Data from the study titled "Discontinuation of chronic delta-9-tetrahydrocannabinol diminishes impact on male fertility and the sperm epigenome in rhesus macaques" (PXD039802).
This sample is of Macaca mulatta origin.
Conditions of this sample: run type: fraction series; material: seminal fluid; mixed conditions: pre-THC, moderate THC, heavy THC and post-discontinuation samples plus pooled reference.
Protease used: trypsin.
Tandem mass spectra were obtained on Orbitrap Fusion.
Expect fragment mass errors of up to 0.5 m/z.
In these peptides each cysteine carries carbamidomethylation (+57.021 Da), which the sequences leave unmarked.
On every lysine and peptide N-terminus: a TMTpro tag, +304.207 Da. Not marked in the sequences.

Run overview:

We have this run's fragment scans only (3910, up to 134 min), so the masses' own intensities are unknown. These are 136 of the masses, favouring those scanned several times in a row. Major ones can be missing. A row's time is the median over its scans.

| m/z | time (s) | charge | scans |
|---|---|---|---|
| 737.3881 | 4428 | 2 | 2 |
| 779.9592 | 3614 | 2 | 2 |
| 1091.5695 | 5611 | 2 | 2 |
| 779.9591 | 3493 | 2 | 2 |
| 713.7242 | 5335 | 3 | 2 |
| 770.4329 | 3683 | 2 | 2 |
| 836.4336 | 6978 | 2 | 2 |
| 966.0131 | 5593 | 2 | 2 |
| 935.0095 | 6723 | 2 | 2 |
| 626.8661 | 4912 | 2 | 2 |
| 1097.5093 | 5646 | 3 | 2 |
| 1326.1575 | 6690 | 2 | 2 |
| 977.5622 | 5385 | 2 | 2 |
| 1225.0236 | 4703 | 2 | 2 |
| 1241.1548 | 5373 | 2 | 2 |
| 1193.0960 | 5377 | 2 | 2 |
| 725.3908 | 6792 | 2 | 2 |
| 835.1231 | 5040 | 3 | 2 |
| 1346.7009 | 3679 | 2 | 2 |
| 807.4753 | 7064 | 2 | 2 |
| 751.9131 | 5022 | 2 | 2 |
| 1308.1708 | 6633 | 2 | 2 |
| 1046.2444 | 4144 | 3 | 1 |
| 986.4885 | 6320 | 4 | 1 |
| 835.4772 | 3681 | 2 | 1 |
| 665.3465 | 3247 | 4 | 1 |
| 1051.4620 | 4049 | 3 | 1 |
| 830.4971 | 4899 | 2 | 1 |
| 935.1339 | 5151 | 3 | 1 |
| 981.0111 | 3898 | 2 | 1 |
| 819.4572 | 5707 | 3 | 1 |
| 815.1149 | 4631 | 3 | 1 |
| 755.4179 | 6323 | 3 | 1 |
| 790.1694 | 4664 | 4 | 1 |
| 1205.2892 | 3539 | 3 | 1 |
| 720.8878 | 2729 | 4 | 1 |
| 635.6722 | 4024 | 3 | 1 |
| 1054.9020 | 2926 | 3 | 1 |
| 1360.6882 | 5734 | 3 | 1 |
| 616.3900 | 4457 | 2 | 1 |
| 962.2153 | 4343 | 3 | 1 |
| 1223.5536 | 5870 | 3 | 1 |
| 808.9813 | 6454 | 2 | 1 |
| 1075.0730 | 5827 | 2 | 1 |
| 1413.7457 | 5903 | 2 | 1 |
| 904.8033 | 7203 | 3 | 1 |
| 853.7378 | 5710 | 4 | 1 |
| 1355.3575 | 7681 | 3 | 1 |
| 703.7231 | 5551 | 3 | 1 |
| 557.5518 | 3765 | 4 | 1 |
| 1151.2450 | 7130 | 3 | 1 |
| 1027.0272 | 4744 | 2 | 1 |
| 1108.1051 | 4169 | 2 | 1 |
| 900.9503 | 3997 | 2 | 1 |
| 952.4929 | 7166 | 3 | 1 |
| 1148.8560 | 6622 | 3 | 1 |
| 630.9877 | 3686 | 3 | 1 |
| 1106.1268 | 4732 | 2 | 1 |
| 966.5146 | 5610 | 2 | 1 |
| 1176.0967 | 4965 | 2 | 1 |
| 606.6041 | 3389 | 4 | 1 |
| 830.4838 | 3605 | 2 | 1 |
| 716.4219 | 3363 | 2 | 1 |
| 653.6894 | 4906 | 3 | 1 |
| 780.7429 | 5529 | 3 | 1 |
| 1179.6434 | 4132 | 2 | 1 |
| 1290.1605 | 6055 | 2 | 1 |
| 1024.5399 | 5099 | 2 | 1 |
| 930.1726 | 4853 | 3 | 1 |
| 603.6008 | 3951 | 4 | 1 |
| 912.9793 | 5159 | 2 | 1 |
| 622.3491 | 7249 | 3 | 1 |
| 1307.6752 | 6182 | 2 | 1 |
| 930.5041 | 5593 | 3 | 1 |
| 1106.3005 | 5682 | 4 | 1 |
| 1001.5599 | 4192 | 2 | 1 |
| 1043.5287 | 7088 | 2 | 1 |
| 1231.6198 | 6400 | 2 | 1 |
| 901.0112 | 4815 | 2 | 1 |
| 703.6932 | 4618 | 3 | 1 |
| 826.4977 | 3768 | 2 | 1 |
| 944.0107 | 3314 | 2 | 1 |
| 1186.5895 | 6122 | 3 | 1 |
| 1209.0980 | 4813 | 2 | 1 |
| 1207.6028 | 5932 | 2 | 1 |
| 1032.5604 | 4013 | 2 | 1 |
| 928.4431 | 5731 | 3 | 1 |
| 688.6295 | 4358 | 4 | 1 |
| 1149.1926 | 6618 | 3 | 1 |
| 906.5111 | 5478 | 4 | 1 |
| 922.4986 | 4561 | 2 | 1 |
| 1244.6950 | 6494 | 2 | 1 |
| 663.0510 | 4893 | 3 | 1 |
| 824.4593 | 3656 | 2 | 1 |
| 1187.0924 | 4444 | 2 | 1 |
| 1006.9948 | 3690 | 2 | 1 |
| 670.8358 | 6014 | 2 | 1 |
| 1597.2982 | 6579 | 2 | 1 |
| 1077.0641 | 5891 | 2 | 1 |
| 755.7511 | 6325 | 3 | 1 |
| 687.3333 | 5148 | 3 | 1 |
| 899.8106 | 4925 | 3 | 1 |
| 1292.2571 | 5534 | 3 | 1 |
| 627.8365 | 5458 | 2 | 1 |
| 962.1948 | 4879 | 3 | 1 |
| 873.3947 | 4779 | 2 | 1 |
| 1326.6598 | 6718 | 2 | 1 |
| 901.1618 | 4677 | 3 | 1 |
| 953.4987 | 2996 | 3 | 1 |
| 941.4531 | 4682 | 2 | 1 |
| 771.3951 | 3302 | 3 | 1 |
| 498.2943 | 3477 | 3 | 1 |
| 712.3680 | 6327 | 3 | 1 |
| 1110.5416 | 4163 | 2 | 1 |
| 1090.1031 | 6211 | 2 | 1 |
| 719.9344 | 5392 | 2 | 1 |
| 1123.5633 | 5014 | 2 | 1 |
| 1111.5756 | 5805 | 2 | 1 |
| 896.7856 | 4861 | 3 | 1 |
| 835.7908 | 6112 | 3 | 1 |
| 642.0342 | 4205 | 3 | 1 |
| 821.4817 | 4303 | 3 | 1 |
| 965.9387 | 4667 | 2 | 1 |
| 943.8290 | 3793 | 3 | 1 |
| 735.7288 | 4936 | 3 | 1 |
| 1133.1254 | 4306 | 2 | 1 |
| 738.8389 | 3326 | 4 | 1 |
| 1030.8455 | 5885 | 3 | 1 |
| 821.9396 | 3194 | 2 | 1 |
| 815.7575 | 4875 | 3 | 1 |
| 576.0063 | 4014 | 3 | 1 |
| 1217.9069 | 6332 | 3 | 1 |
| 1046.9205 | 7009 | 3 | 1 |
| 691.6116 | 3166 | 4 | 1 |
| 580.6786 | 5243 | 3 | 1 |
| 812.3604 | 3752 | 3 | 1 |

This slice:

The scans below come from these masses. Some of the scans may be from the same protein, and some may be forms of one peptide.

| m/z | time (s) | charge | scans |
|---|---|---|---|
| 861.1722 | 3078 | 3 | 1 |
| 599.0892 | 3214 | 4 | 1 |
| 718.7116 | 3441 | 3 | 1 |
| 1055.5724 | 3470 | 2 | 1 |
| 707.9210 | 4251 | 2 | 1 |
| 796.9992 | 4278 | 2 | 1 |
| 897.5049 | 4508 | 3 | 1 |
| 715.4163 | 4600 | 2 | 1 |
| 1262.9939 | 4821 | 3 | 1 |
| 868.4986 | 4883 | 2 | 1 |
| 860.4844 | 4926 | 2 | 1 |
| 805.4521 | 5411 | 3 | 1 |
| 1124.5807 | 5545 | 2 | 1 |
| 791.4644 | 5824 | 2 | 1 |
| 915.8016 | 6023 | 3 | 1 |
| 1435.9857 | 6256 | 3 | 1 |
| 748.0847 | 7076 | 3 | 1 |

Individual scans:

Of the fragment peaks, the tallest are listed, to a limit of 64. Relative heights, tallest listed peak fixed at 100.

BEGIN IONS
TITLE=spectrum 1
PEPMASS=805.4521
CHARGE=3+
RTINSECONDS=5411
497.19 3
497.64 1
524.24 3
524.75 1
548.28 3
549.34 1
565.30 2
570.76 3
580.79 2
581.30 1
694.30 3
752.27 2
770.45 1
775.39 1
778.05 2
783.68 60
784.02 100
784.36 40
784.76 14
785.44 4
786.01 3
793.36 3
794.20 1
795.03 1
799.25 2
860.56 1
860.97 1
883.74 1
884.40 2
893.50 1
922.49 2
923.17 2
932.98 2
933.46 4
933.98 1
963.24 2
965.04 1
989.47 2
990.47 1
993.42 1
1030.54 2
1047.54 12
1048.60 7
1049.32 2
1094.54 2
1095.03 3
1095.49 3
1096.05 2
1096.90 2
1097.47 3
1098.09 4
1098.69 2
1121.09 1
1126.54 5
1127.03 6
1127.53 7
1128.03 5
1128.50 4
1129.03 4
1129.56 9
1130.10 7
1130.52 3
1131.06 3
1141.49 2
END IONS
Fragment annotation: none made
Rank 1: unidentified

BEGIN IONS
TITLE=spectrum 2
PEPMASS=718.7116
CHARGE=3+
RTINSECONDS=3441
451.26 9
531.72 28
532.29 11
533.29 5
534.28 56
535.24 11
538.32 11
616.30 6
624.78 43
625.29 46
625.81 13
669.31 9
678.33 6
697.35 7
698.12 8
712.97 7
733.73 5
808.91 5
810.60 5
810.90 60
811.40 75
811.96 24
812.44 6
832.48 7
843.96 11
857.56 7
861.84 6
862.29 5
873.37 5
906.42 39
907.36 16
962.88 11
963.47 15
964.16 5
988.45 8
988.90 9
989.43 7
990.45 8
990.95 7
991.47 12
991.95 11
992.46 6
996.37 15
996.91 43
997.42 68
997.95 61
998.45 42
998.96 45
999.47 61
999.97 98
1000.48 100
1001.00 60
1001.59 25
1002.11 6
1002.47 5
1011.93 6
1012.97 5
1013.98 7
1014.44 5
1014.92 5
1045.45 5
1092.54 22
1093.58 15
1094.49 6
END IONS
Fragment annotation: 451.26 y1 | 531.72 b7^2 | 534.28 b2 | 535.24 b2+i | 538.32 y2 | 625.29 y7^2 | 669.31 y3 | 678.33 b4 | 808.91 b11^2 | 811.40 y11^2 | 832.48 y4 | 906.42 b6 | 907.36 b6+i | 1092.54 y6 | 1093.58 y6+i
Rank 1: NDGSLDRPYYMSK (confidence 99%)
Source protein: Choline transporter-like protein (SLC44A4, F7EZR6)

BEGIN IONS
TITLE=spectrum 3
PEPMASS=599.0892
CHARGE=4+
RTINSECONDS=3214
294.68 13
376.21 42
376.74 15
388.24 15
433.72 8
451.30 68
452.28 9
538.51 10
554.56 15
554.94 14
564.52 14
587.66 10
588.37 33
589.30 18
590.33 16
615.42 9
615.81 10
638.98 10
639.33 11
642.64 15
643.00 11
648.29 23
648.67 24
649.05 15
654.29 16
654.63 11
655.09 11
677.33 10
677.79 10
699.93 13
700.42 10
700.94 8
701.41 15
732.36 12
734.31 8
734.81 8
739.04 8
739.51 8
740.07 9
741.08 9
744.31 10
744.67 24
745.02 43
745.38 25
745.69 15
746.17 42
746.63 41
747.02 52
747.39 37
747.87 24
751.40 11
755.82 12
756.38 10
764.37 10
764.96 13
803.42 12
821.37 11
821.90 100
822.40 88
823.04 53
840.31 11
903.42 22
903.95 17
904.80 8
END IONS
Fragment annotation: 376.21 b1 | 433.72 y4^2 | 451.30 y1 | 452.28 y1+i | 588.37 y2 | 699.93 b7^2 | 732.36 b4 | 751.40 y3 | 764.37 b8^2 | 803.42 b5 | 821.90 b9^2 | 903.42 b10^2
Rank 1: AINEAYKEDYHK (confidence 99%)
Source protein: Annexin (ANXA6, H9ESF6)

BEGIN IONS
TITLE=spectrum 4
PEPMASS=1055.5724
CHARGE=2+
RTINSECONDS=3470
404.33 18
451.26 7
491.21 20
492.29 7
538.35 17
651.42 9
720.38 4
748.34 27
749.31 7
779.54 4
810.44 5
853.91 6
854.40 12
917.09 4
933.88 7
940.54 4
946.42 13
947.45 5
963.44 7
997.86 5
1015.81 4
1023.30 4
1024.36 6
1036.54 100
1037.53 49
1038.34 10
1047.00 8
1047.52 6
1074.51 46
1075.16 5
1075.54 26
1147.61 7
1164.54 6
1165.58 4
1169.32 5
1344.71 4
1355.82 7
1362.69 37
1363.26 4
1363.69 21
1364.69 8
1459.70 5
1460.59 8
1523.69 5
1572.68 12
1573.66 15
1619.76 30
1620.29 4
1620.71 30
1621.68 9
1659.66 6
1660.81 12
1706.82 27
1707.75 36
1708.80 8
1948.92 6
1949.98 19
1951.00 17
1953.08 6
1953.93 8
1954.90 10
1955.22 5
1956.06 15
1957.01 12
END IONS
Fragment annotation: 404.33 b1 | 451.26 y1 | 491.21 b2 | 492.29 b2+i | 538.35 y2 | 651.42 y3 | 720.38 a4 | 748.34 b4 | 749.31 b4+i | 779.54 y4 | 810.44 y11^2 | 854.40 y12^2 | 946.42 b6 | 947.45 b6+i | 1036.54 y6 | 1037.53 y6+i | 1074.51 b7 | 1147.61 y7-NH3 | 1164.54 y7 | 1165.58 y7+i | 1344.71 y9-H2O | 1362.69 y9 | 1459.70 b10 | 1572.68 b11 | 1619.76 y11 | 1659.66 b12 | 1706.82 y12
Rank 1: VSPCPTQPCQLSK (confidence 99%)
Source protein: NPC intracellular cholesterol transporter 2 (NPC2, I0FNJ1)

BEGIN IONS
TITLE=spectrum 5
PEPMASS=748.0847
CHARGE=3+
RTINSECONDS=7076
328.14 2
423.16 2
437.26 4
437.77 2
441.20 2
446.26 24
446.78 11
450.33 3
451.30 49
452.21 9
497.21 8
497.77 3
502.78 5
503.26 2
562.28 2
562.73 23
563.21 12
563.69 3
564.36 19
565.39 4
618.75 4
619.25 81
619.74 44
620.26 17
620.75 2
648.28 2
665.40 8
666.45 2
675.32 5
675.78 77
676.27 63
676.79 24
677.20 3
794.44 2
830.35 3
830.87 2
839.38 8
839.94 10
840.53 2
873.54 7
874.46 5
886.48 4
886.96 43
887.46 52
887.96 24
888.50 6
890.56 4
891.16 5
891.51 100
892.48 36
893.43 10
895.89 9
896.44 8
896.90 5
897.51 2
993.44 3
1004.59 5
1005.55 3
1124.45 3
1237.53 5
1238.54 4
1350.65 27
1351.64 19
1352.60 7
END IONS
Fragment annotation: 446.26 y5^2 | 451.30 y1 | 452.21 y1+i | 502.78 y6^2 | 562.73 b7^2 | 564.36 y2 | 619.25 b8^2 | 665.40 y3 | 666.45 y3+i | 675.78 b9^2 | 794.44 y4 | 839.38 b12^2 or y12^2 | 873.54 y5-H2O | 886.96 b13-H2O^2 | 891.51 y5 | 892.48 y5+i | 895.89 b13^2 | 993.44 b6 | 1004.59 y6 | 1005.55 y6+i | 1124.45 b7 | 1237.53 b8 | 1238.54 b8+i | 1350.65 b9 | 1351.64 b9+i
Rank 1: MEEVEAMLLPETLK with an M+1 precursor (confidence 90%)
Source protein: Serpin family A member 3 (SERPINA3, F6SL92)

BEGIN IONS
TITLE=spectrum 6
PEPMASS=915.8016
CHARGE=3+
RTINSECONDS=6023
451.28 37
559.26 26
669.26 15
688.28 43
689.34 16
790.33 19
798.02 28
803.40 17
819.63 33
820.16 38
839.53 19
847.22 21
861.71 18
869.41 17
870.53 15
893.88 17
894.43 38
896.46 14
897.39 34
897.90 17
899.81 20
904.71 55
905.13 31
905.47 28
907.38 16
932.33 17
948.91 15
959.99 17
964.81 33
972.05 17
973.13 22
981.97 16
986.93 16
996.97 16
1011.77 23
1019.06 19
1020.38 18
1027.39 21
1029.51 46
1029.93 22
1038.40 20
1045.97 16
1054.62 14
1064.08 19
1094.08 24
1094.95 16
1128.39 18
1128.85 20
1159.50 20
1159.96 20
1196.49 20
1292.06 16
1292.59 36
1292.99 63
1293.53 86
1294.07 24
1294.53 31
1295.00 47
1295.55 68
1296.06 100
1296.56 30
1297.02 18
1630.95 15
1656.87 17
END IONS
Fragment annotation: 559.26 y5 | 688.28 y6 | 689.34 y6+i | 790.33 y11^2 | 803.40 y7 | 907.38 b10^2 | 932.33 y8 | 972.05 b11^2 | 996.97 y15^2 | 1029.51 b12^2 | 1038.40 b6 | 1094.08 b13^2 | 1128.39 y17^2 | 1159.96 b14^2
Rank 1: WMMGVEELTKEDEMPVGR (confidence 90%)
Source protein: Receptor-type tyrosine-protein phosphatase F (PTPRF, A0A5F7ZLB0)

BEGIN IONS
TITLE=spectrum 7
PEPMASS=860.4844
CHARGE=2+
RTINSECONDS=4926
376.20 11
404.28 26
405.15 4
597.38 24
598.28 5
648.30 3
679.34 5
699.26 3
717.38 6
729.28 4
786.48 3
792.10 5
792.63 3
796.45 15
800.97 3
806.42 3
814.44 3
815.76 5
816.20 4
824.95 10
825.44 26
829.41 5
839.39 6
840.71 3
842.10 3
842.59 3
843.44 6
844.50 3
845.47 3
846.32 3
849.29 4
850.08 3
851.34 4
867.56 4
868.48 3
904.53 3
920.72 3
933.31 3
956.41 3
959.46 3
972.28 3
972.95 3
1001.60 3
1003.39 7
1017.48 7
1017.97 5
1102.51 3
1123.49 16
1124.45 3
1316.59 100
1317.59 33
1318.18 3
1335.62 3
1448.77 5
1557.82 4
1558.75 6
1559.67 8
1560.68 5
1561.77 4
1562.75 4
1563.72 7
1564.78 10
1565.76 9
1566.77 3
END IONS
Fragment annotation: 376.20 a1 | 404.28 b1 | 405.15 b1+i | 597.38 y5 | 598.28 y5+i | 717.38 b4 | 845.47 b6 | 1123.49 b8 | 1124.45 b8+i | 1316.59 y12 | 1317.59 y12+i | 1335.62 b10 | 1448.77 b11
Rank 1: VPSEGAYDVILPR (confidence 98%)
Source protein: G protein-coupled receptor class C group 5 member C (GPRC5C, A0A5F8ACT8)

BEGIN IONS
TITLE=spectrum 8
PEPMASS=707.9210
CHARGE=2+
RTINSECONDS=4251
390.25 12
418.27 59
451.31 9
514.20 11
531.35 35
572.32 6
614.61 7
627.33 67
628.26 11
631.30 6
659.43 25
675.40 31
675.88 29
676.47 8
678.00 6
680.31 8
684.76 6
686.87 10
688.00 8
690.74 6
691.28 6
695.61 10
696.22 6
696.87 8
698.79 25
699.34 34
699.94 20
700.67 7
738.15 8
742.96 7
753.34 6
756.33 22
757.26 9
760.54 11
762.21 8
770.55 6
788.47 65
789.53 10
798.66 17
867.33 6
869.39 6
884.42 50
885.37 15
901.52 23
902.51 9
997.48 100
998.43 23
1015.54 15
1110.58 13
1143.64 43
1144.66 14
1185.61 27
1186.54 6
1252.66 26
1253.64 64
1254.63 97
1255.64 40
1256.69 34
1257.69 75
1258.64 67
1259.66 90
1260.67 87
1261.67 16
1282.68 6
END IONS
Fragment annotation: 390.25 a1 | 418.27 b1 | 531.35 b2 | 631.30 a3 | 659.43 b3 | 699.34 parent-H2O^2 | 756.33 y7 | 757.26 y7+i | 867.33 y8-NH3 | 869.39 b5-NH3 | 884.42 y8 | 885.37 y8+i | 997.48 y9 | 998.43 y9+i | 1143.64 b8 | 1144.66 b8+i
Rank 1: ILQNLAGEPR (confidence 50%)
Source protein: Unc-80 homolog, NALCN channel complex subunit (UNC80, F7H0C2), if the peptide is right

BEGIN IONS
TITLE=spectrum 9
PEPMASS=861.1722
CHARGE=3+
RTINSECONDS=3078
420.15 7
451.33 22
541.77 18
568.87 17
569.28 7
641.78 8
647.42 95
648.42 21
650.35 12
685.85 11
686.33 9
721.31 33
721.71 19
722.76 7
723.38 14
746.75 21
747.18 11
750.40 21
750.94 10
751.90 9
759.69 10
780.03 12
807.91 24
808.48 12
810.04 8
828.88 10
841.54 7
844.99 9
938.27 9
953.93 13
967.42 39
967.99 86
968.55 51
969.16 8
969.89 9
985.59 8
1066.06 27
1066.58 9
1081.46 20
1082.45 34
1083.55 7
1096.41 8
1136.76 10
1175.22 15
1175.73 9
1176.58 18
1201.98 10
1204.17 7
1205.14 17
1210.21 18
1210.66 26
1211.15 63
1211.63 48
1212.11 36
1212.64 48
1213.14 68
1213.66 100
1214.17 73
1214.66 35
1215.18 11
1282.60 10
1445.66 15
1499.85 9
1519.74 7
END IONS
Fragment annotation: 420.15 b1 | 451.33 y1 | 541.77 b4^2 | 568.87 y5^2 | 641.78 b6^2 | 647.42 y3 | 648.42 y3+i | 650.35 y6^2 | 685.85 y7^2 | 721.71 y11^3 | 723.38 b7^2 | 750.40 y8^2 | 807.91 y9^2 | 967.42 b3 | 967.99 b9^2 | 1066.06 b11^2 | 1081.46 y11^2 | 1082.45 b4 | 1083.55 b4+i | 1136.76 y5 | 1211.63 b5 | 1282.60 b6 | 1445.66 b7 | 1499.85 y8
Rank 1: DKDDEAYGKPVK (confidence 99%)
Source protein: Choline transporter-like protein (SLC44A4, F7EZR6)

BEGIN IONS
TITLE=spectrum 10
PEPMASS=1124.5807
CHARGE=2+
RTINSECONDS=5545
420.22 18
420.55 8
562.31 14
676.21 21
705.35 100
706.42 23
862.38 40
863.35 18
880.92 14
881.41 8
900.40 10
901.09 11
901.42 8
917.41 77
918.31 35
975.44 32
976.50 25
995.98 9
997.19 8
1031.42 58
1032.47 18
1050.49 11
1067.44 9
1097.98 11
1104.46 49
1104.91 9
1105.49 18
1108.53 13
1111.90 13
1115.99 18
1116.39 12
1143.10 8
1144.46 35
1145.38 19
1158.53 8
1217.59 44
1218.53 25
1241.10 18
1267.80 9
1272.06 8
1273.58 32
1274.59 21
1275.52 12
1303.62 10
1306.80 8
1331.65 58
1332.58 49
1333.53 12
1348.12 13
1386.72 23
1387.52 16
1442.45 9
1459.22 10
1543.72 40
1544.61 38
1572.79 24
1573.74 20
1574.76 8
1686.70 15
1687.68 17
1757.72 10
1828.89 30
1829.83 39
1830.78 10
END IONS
Fragment annotation: 420.22 b1 | 562.31 b3 | 676.21 b4 | 705.35 y7 | 706.42 y7+i | 862.38 b5 | 863.35 b5+i | 900.40 y9-NH3 | 917.41 y9 | 918.31 y9+i | 975.44 b6 | 976.50 b6+i | 1031.42 y10 | 1032.47 y10+i | 1104.46 b7 | 1144.46 y11 | 1145.38 y11+i | 1217.59 b8 | 1218.53 b8+i | 1273.58 y12 | 1274.59 y12+i | 1303.62 a9 | 1331.65 b9 | 1332.58 b9+i | 1386.72 y13 | 1387.52 y13+i | 1543.72 b11 | 1544.61 b11+i | 1572.79 y14 | 1573.74 y14+i | 1686.70 y15 | 1687.68 y15+i | 1757.72 y16 | 1828.89 y17 | 1829.83 y17+i
Rank 1: DAANWLEINPDTGAISTR (confidence 99%)
Source protein: Cadherin-1 (CDH1, F7H4U0)

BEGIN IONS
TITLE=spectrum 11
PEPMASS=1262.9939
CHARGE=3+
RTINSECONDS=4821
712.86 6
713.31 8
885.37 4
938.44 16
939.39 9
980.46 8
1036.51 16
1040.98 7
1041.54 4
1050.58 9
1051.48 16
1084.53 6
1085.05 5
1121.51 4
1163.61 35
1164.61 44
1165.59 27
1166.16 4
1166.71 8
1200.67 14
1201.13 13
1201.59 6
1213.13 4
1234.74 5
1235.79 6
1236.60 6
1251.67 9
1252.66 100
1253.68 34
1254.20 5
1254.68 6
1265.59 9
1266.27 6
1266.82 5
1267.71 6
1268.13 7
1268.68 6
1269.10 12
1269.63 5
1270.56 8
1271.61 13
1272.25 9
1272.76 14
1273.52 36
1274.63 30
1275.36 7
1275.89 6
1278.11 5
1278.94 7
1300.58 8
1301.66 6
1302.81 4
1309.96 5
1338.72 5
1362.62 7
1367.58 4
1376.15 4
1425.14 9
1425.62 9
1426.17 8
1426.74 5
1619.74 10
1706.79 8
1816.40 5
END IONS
Against scan 4, the neutral mass is about 1676.83 Da heavier. Shared peaks include scan 4's y6, y7, y9, y11 and y12.
Fragment annotation: 938.44 b6 | 1036.51 y6 | 1040.98 b14^2 | 1084.53 b15^2 | 1164.61 y7 | 1165.59 y7+i | 1213.13 b17^2 | 1252.66 b18-H2O^2 | 1265.59 y8 | 1362.62 y9 | 1376.15 b20^2 | 1425.62 y20^2 | 1619.74 y11 | 1706.79 y12
Rank 1: DCGSVDGVIKEVNVSPCPTQPCQLSK (confidence 90%)
Source protein: NPC intracellular cholesterol transporter 2 (NPC2, I0FNJ1)

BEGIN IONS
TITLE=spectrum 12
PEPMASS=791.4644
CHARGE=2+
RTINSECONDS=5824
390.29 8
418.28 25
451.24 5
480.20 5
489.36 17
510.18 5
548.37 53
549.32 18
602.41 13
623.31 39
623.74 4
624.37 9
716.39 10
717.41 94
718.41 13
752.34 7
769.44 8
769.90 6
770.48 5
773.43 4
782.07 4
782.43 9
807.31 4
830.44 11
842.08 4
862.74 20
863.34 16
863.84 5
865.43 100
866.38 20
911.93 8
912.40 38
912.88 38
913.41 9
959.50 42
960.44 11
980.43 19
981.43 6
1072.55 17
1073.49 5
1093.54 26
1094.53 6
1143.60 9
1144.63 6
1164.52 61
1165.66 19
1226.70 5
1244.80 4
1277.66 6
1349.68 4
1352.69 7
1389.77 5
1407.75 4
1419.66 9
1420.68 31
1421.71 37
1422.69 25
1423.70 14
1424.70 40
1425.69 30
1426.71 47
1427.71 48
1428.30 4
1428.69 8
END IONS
Fragment annotation: 390.29 a1 | 418.28 b1 | 489.36 b2 | 510.18 y4 | 602.41 b3 | 623.31 y5 | 717.41 b4 | 718.41 b4+i | 752.34 y6 | 782.43 parent-H2O^2 | 830.44 b5 | 865.43 y7 | 866.38 y7+i | 959.50 b6 | 960.44 b6+i | 980.43 y8 | 981.43 y8+i | 1072.55 b7 | 1073.49 b7+i | 1093.54 y9 | 1094.53 y9+i | 1143.60 b8 | 1144.63 b8+i | 1164.52 y10 | 1165.66 y10+i | 1226.70 b9-H2O | 1244.80 b9 | 1389.77 b10-H2O | 1407.75 b10
Rank 1: LALDLEIATYR (confidence 65%); alternatively LALDIEIATYR (confidence 30%)
These differ only by I and L, which have the same mass.
Source protein: Keratin, type II cytoskeletal 1 (KRT1, P04264, Homo sapiens) (or a close relative), a common contaminant

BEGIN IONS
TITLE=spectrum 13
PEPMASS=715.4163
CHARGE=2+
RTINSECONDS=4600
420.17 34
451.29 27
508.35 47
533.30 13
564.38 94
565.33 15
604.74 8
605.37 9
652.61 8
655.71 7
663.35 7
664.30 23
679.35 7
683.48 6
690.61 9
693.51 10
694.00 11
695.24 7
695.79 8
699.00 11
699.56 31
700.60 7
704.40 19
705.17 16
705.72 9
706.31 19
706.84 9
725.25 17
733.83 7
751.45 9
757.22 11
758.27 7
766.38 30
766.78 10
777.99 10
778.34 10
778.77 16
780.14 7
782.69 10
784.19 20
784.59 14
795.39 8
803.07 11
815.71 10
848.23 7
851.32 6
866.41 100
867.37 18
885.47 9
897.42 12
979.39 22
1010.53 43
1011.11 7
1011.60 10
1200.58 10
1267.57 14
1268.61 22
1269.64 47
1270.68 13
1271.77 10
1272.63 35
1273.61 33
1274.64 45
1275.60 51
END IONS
Fragment annotation: 420.17 b1 | 451.29 y1 | 533.30 b2 | 564.38 y2 | 565.33 y2+i | 664.30 b3 | 679.35 y3 | 706.31 parent-H2O^2 | 751.45 b4 | 766.38 y4 | 848.23 b5-H2O | 866.41 b5 | 867.37 b5+i | 897.42 y5 | 979.39 b6 | 1010.53 y6
Rank 1: DLMSDLK (confidence 98%)
Source protein: Annexin (ANXA6, H9ESF6)

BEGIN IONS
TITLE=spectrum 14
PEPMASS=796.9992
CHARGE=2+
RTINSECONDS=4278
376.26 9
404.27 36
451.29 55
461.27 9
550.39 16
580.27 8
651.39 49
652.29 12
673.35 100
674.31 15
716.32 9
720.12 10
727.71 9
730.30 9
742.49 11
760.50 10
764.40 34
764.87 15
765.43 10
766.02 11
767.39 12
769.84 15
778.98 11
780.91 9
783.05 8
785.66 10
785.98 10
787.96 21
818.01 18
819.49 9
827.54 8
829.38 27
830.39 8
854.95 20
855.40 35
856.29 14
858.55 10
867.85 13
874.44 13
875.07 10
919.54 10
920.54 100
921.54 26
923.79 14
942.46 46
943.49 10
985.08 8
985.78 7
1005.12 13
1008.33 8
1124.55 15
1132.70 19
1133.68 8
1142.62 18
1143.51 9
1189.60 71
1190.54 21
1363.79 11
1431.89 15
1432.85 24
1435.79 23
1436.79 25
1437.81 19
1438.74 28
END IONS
Fragment annotation: 376.26 a1 | 404.27 b1 | 451.29 y1 | 461.27 b2 | 550.39 y2 | 651.39 y3 | 652.29 y3+i | 673.35 b4 | 674.31 b4+i | 730.30 b5 | 764.40 y4 | 787.96 parent-H2O^2 | 829.38 b6 | 830.39 b6+i | 920.54 y6 | 921.54 y6+i | 942.46 b7 | 943.49 b7+i | 1124.55 b9-H2O | 1132.70 y8 | 1133.68 y8+i | 1142.62 b9 | 1143.51 b9+i | 1189.60 y9 | 1190.54 y9+i
Rank 1: VGPDGVITVK (confidence 99%)
Source protein: Cadherin-1 (CDH1, F7H4U0)

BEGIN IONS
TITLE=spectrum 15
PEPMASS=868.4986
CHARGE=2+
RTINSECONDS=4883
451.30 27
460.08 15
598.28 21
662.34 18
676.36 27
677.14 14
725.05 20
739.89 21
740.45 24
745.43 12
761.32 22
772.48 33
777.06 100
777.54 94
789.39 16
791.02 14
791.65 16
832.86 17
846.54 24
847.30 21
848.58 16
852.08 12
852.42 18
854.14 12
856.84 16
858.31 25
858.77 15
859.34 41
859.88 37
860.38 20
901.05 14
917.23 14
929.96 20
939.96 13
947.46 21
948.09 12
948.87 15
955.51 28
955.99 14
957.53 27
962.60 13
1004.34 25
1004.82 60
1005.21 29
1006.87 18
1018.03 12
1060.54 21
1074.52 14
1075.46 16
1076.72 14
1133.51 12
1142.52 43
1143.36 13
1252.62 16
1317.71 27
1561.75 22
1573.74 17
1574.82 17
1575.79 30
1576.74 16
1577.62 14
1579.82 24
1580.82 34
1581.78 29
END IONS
Fragment annotation: 460.08 y4 | 662.34 y6 | 676.36 b4 | 761.32 y7 | 772.48 b5-NH3 | 789.39 b5 | 859.34 parent-H2O^2 | 947.46 y9 | 957.53 b7-H2O | 1060.54 y10 | 1074.52 b8 | 1317.71 y13 | 1561.75 b13
Rank 1: NTGVISVVTTGLDR (confidence 99%)
Source protein: Cadherin-1 (CDH1, F7H4U0)

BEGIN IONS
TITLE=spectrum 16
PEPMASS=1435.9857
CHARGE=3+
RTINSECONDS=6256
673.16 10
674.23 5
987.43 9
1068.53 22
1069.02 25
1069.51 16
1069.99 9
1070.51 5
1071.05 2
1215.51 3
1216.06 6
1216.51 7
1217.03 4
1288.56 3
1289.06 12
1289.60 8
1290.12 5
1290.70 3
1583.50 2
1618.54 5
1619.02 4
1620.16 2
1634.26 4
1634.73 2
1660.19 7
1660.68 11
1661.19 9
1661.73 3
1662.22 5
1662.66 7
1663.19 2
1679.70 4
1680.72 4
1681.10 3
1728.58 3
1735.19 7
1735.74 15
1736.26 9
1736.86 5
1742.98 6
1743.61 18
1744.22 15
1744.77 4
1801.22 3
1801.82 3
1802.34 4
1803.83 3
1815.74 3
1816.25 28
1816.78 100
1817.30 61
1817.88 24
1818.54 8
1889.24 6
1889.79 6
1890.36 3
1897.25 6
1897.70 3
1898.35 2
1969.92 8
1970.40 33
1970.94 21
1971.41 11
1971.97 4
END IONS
Fragment annotation: 987.43 y28^3 | 1215.51 b5-NH3 | 1216.51 b17^2 | 1289.60 b6 | 1660.68 a10 | 1662.66 y32^2 | 1816.78 b11 or b30^2
Rank 1: KNMYSGGENVQMNGDTPHDGGHGGGGHGDCEELQR (confidence 75%)
Source protein: Anion exchange protein (SLC4A4, F7FRN6), if the peptide is right

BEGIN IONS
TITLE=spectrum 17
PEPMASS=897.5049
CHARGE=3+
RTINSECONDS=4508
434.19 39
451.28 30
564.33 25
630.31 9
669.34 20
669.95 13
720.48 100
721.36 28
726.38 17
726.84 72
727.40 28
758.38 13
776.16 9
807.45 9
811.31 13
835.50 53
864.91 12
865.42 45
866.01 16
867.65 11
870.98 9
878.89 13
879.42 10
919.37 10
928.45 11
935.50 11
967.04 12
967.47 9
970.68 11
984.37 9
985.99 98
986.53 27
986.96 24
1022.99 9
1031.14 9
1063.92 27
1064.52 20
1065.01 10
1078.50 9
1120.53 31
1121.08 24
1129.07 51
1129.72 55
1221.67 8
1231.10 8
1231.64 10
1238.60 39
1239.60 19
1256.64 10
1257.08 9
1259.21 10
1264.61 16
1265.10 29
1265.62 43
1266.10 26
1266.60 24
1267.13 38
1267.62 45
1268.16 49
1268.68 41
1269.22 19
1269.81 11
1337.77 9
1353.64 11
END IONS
Fragment annotation: 434.19 b1 | 451.28 y1 | 564.33 y2 | 630.31 b3 | 669.34 b6^2 | 720.48 y4 | 721.36 y4+i | 726.84 b7^2 | 758.38 b4 | 835.50 y5 | 878.89 b10^2 | 928.45 b11^2 | 967.04 y12^2 | 985.99 b12^2 | 1031.14 y13^2 | 1063.92 b14^2 | 1078.50 y8 | 1120.53 b15^2 | 1129.07 y15^2 | 1238.60 y9 | 1239.60 y9+i | 1337.77 b6 | 1353.64 y10
Rank 1: EPVQFKDCGSVDGVIK (confidence 99%)
Source protein: NPC intracellular cholesterol transporter 2 (NPC2, I0FNJ1)

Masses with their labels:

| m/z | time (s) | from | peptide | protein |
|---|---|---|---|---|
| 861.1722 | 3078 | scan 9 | DKDDEAYGKPVK | SLC44A4 |
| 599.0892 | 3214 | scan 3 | AINEAYKEDYHK | ANXA6 |
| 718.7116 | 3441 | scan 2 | NDGSLDRPYYMSK | SLC44A4 |
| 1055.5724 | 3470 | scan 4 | VSPCPTQPCQLSK | NPC2 |
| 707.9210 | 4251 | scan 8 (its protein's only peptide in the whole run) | ILQNLAGEPR (uncertain) | UNC80, if the peptide is right (rests on one peptide) |
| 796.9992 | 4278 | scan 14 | VGPDGVITVK | CDH1 |
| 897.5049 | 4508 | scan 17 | EPVQFKDCGSVDGVIK | NPC2 |
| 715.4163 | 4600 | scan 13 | DLMSDLK | ANXA6 |
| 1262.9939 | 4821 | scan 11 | DCGSVDGVIKEVNVSPCPTQPCQLSK | NPC2 |
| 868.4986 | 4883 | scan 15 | NTGVISVVTTGLDR | CDH1 |
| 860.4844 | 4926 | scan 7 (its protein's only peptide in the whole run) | VPSEGAYDVILPR | GPRC5C (rests on one peptide) |
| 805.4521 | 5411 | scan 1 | unlabelled | - |
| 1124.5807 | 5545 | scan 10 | DAANWLEINPDTGAISTR | CDH1 |
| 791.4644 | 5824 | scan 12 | LALDLEIATYR (I or L uncertain) | KRT1 of Homo sapiens (or a close relative), a contaminant |
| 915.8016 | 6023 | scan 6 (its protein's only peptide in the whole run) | WMMGVEELTKEDEMPVGR | PTPRF (rests on one peptide) |
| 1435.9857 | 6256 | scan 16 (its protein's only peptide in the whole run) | KNMYSGGENVQMNGDTPHDGGHGGGGHGDCEELQR (uncertain) | SLC4A4, if the peptide is right (rests on one peptide) |
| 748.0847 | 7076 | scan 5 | MEEVEAMLLPETLK with an M+1 precursor | SERPINA3 |

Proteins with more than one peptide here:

- Scans 2 and 9: 2 peptides of Choline transporter-like protein (SLC44A4, F7EZR6). These scans cover residues 7-18 and 677-689 of its 710 residues.
- Scans 3 and 13: 2 peptides of Annexin (ANXA6, H9ESF6). These scans cover residues 412-418 and 472-483 of its 673 residues.
- Scans 4, 11 and 17: 3 peptides of NPC intracellular cholesterol transporter 2 (NPC2, I0FNJ1). These scans cover residues 20-51 of its 151 residues.
- Scans 10, 14 and 15: 3 peptides of Cadherin-1 (CDH1, F7H4U0). These scans cover residues 77-86, 322-335 and 528-545 of its 882 residues.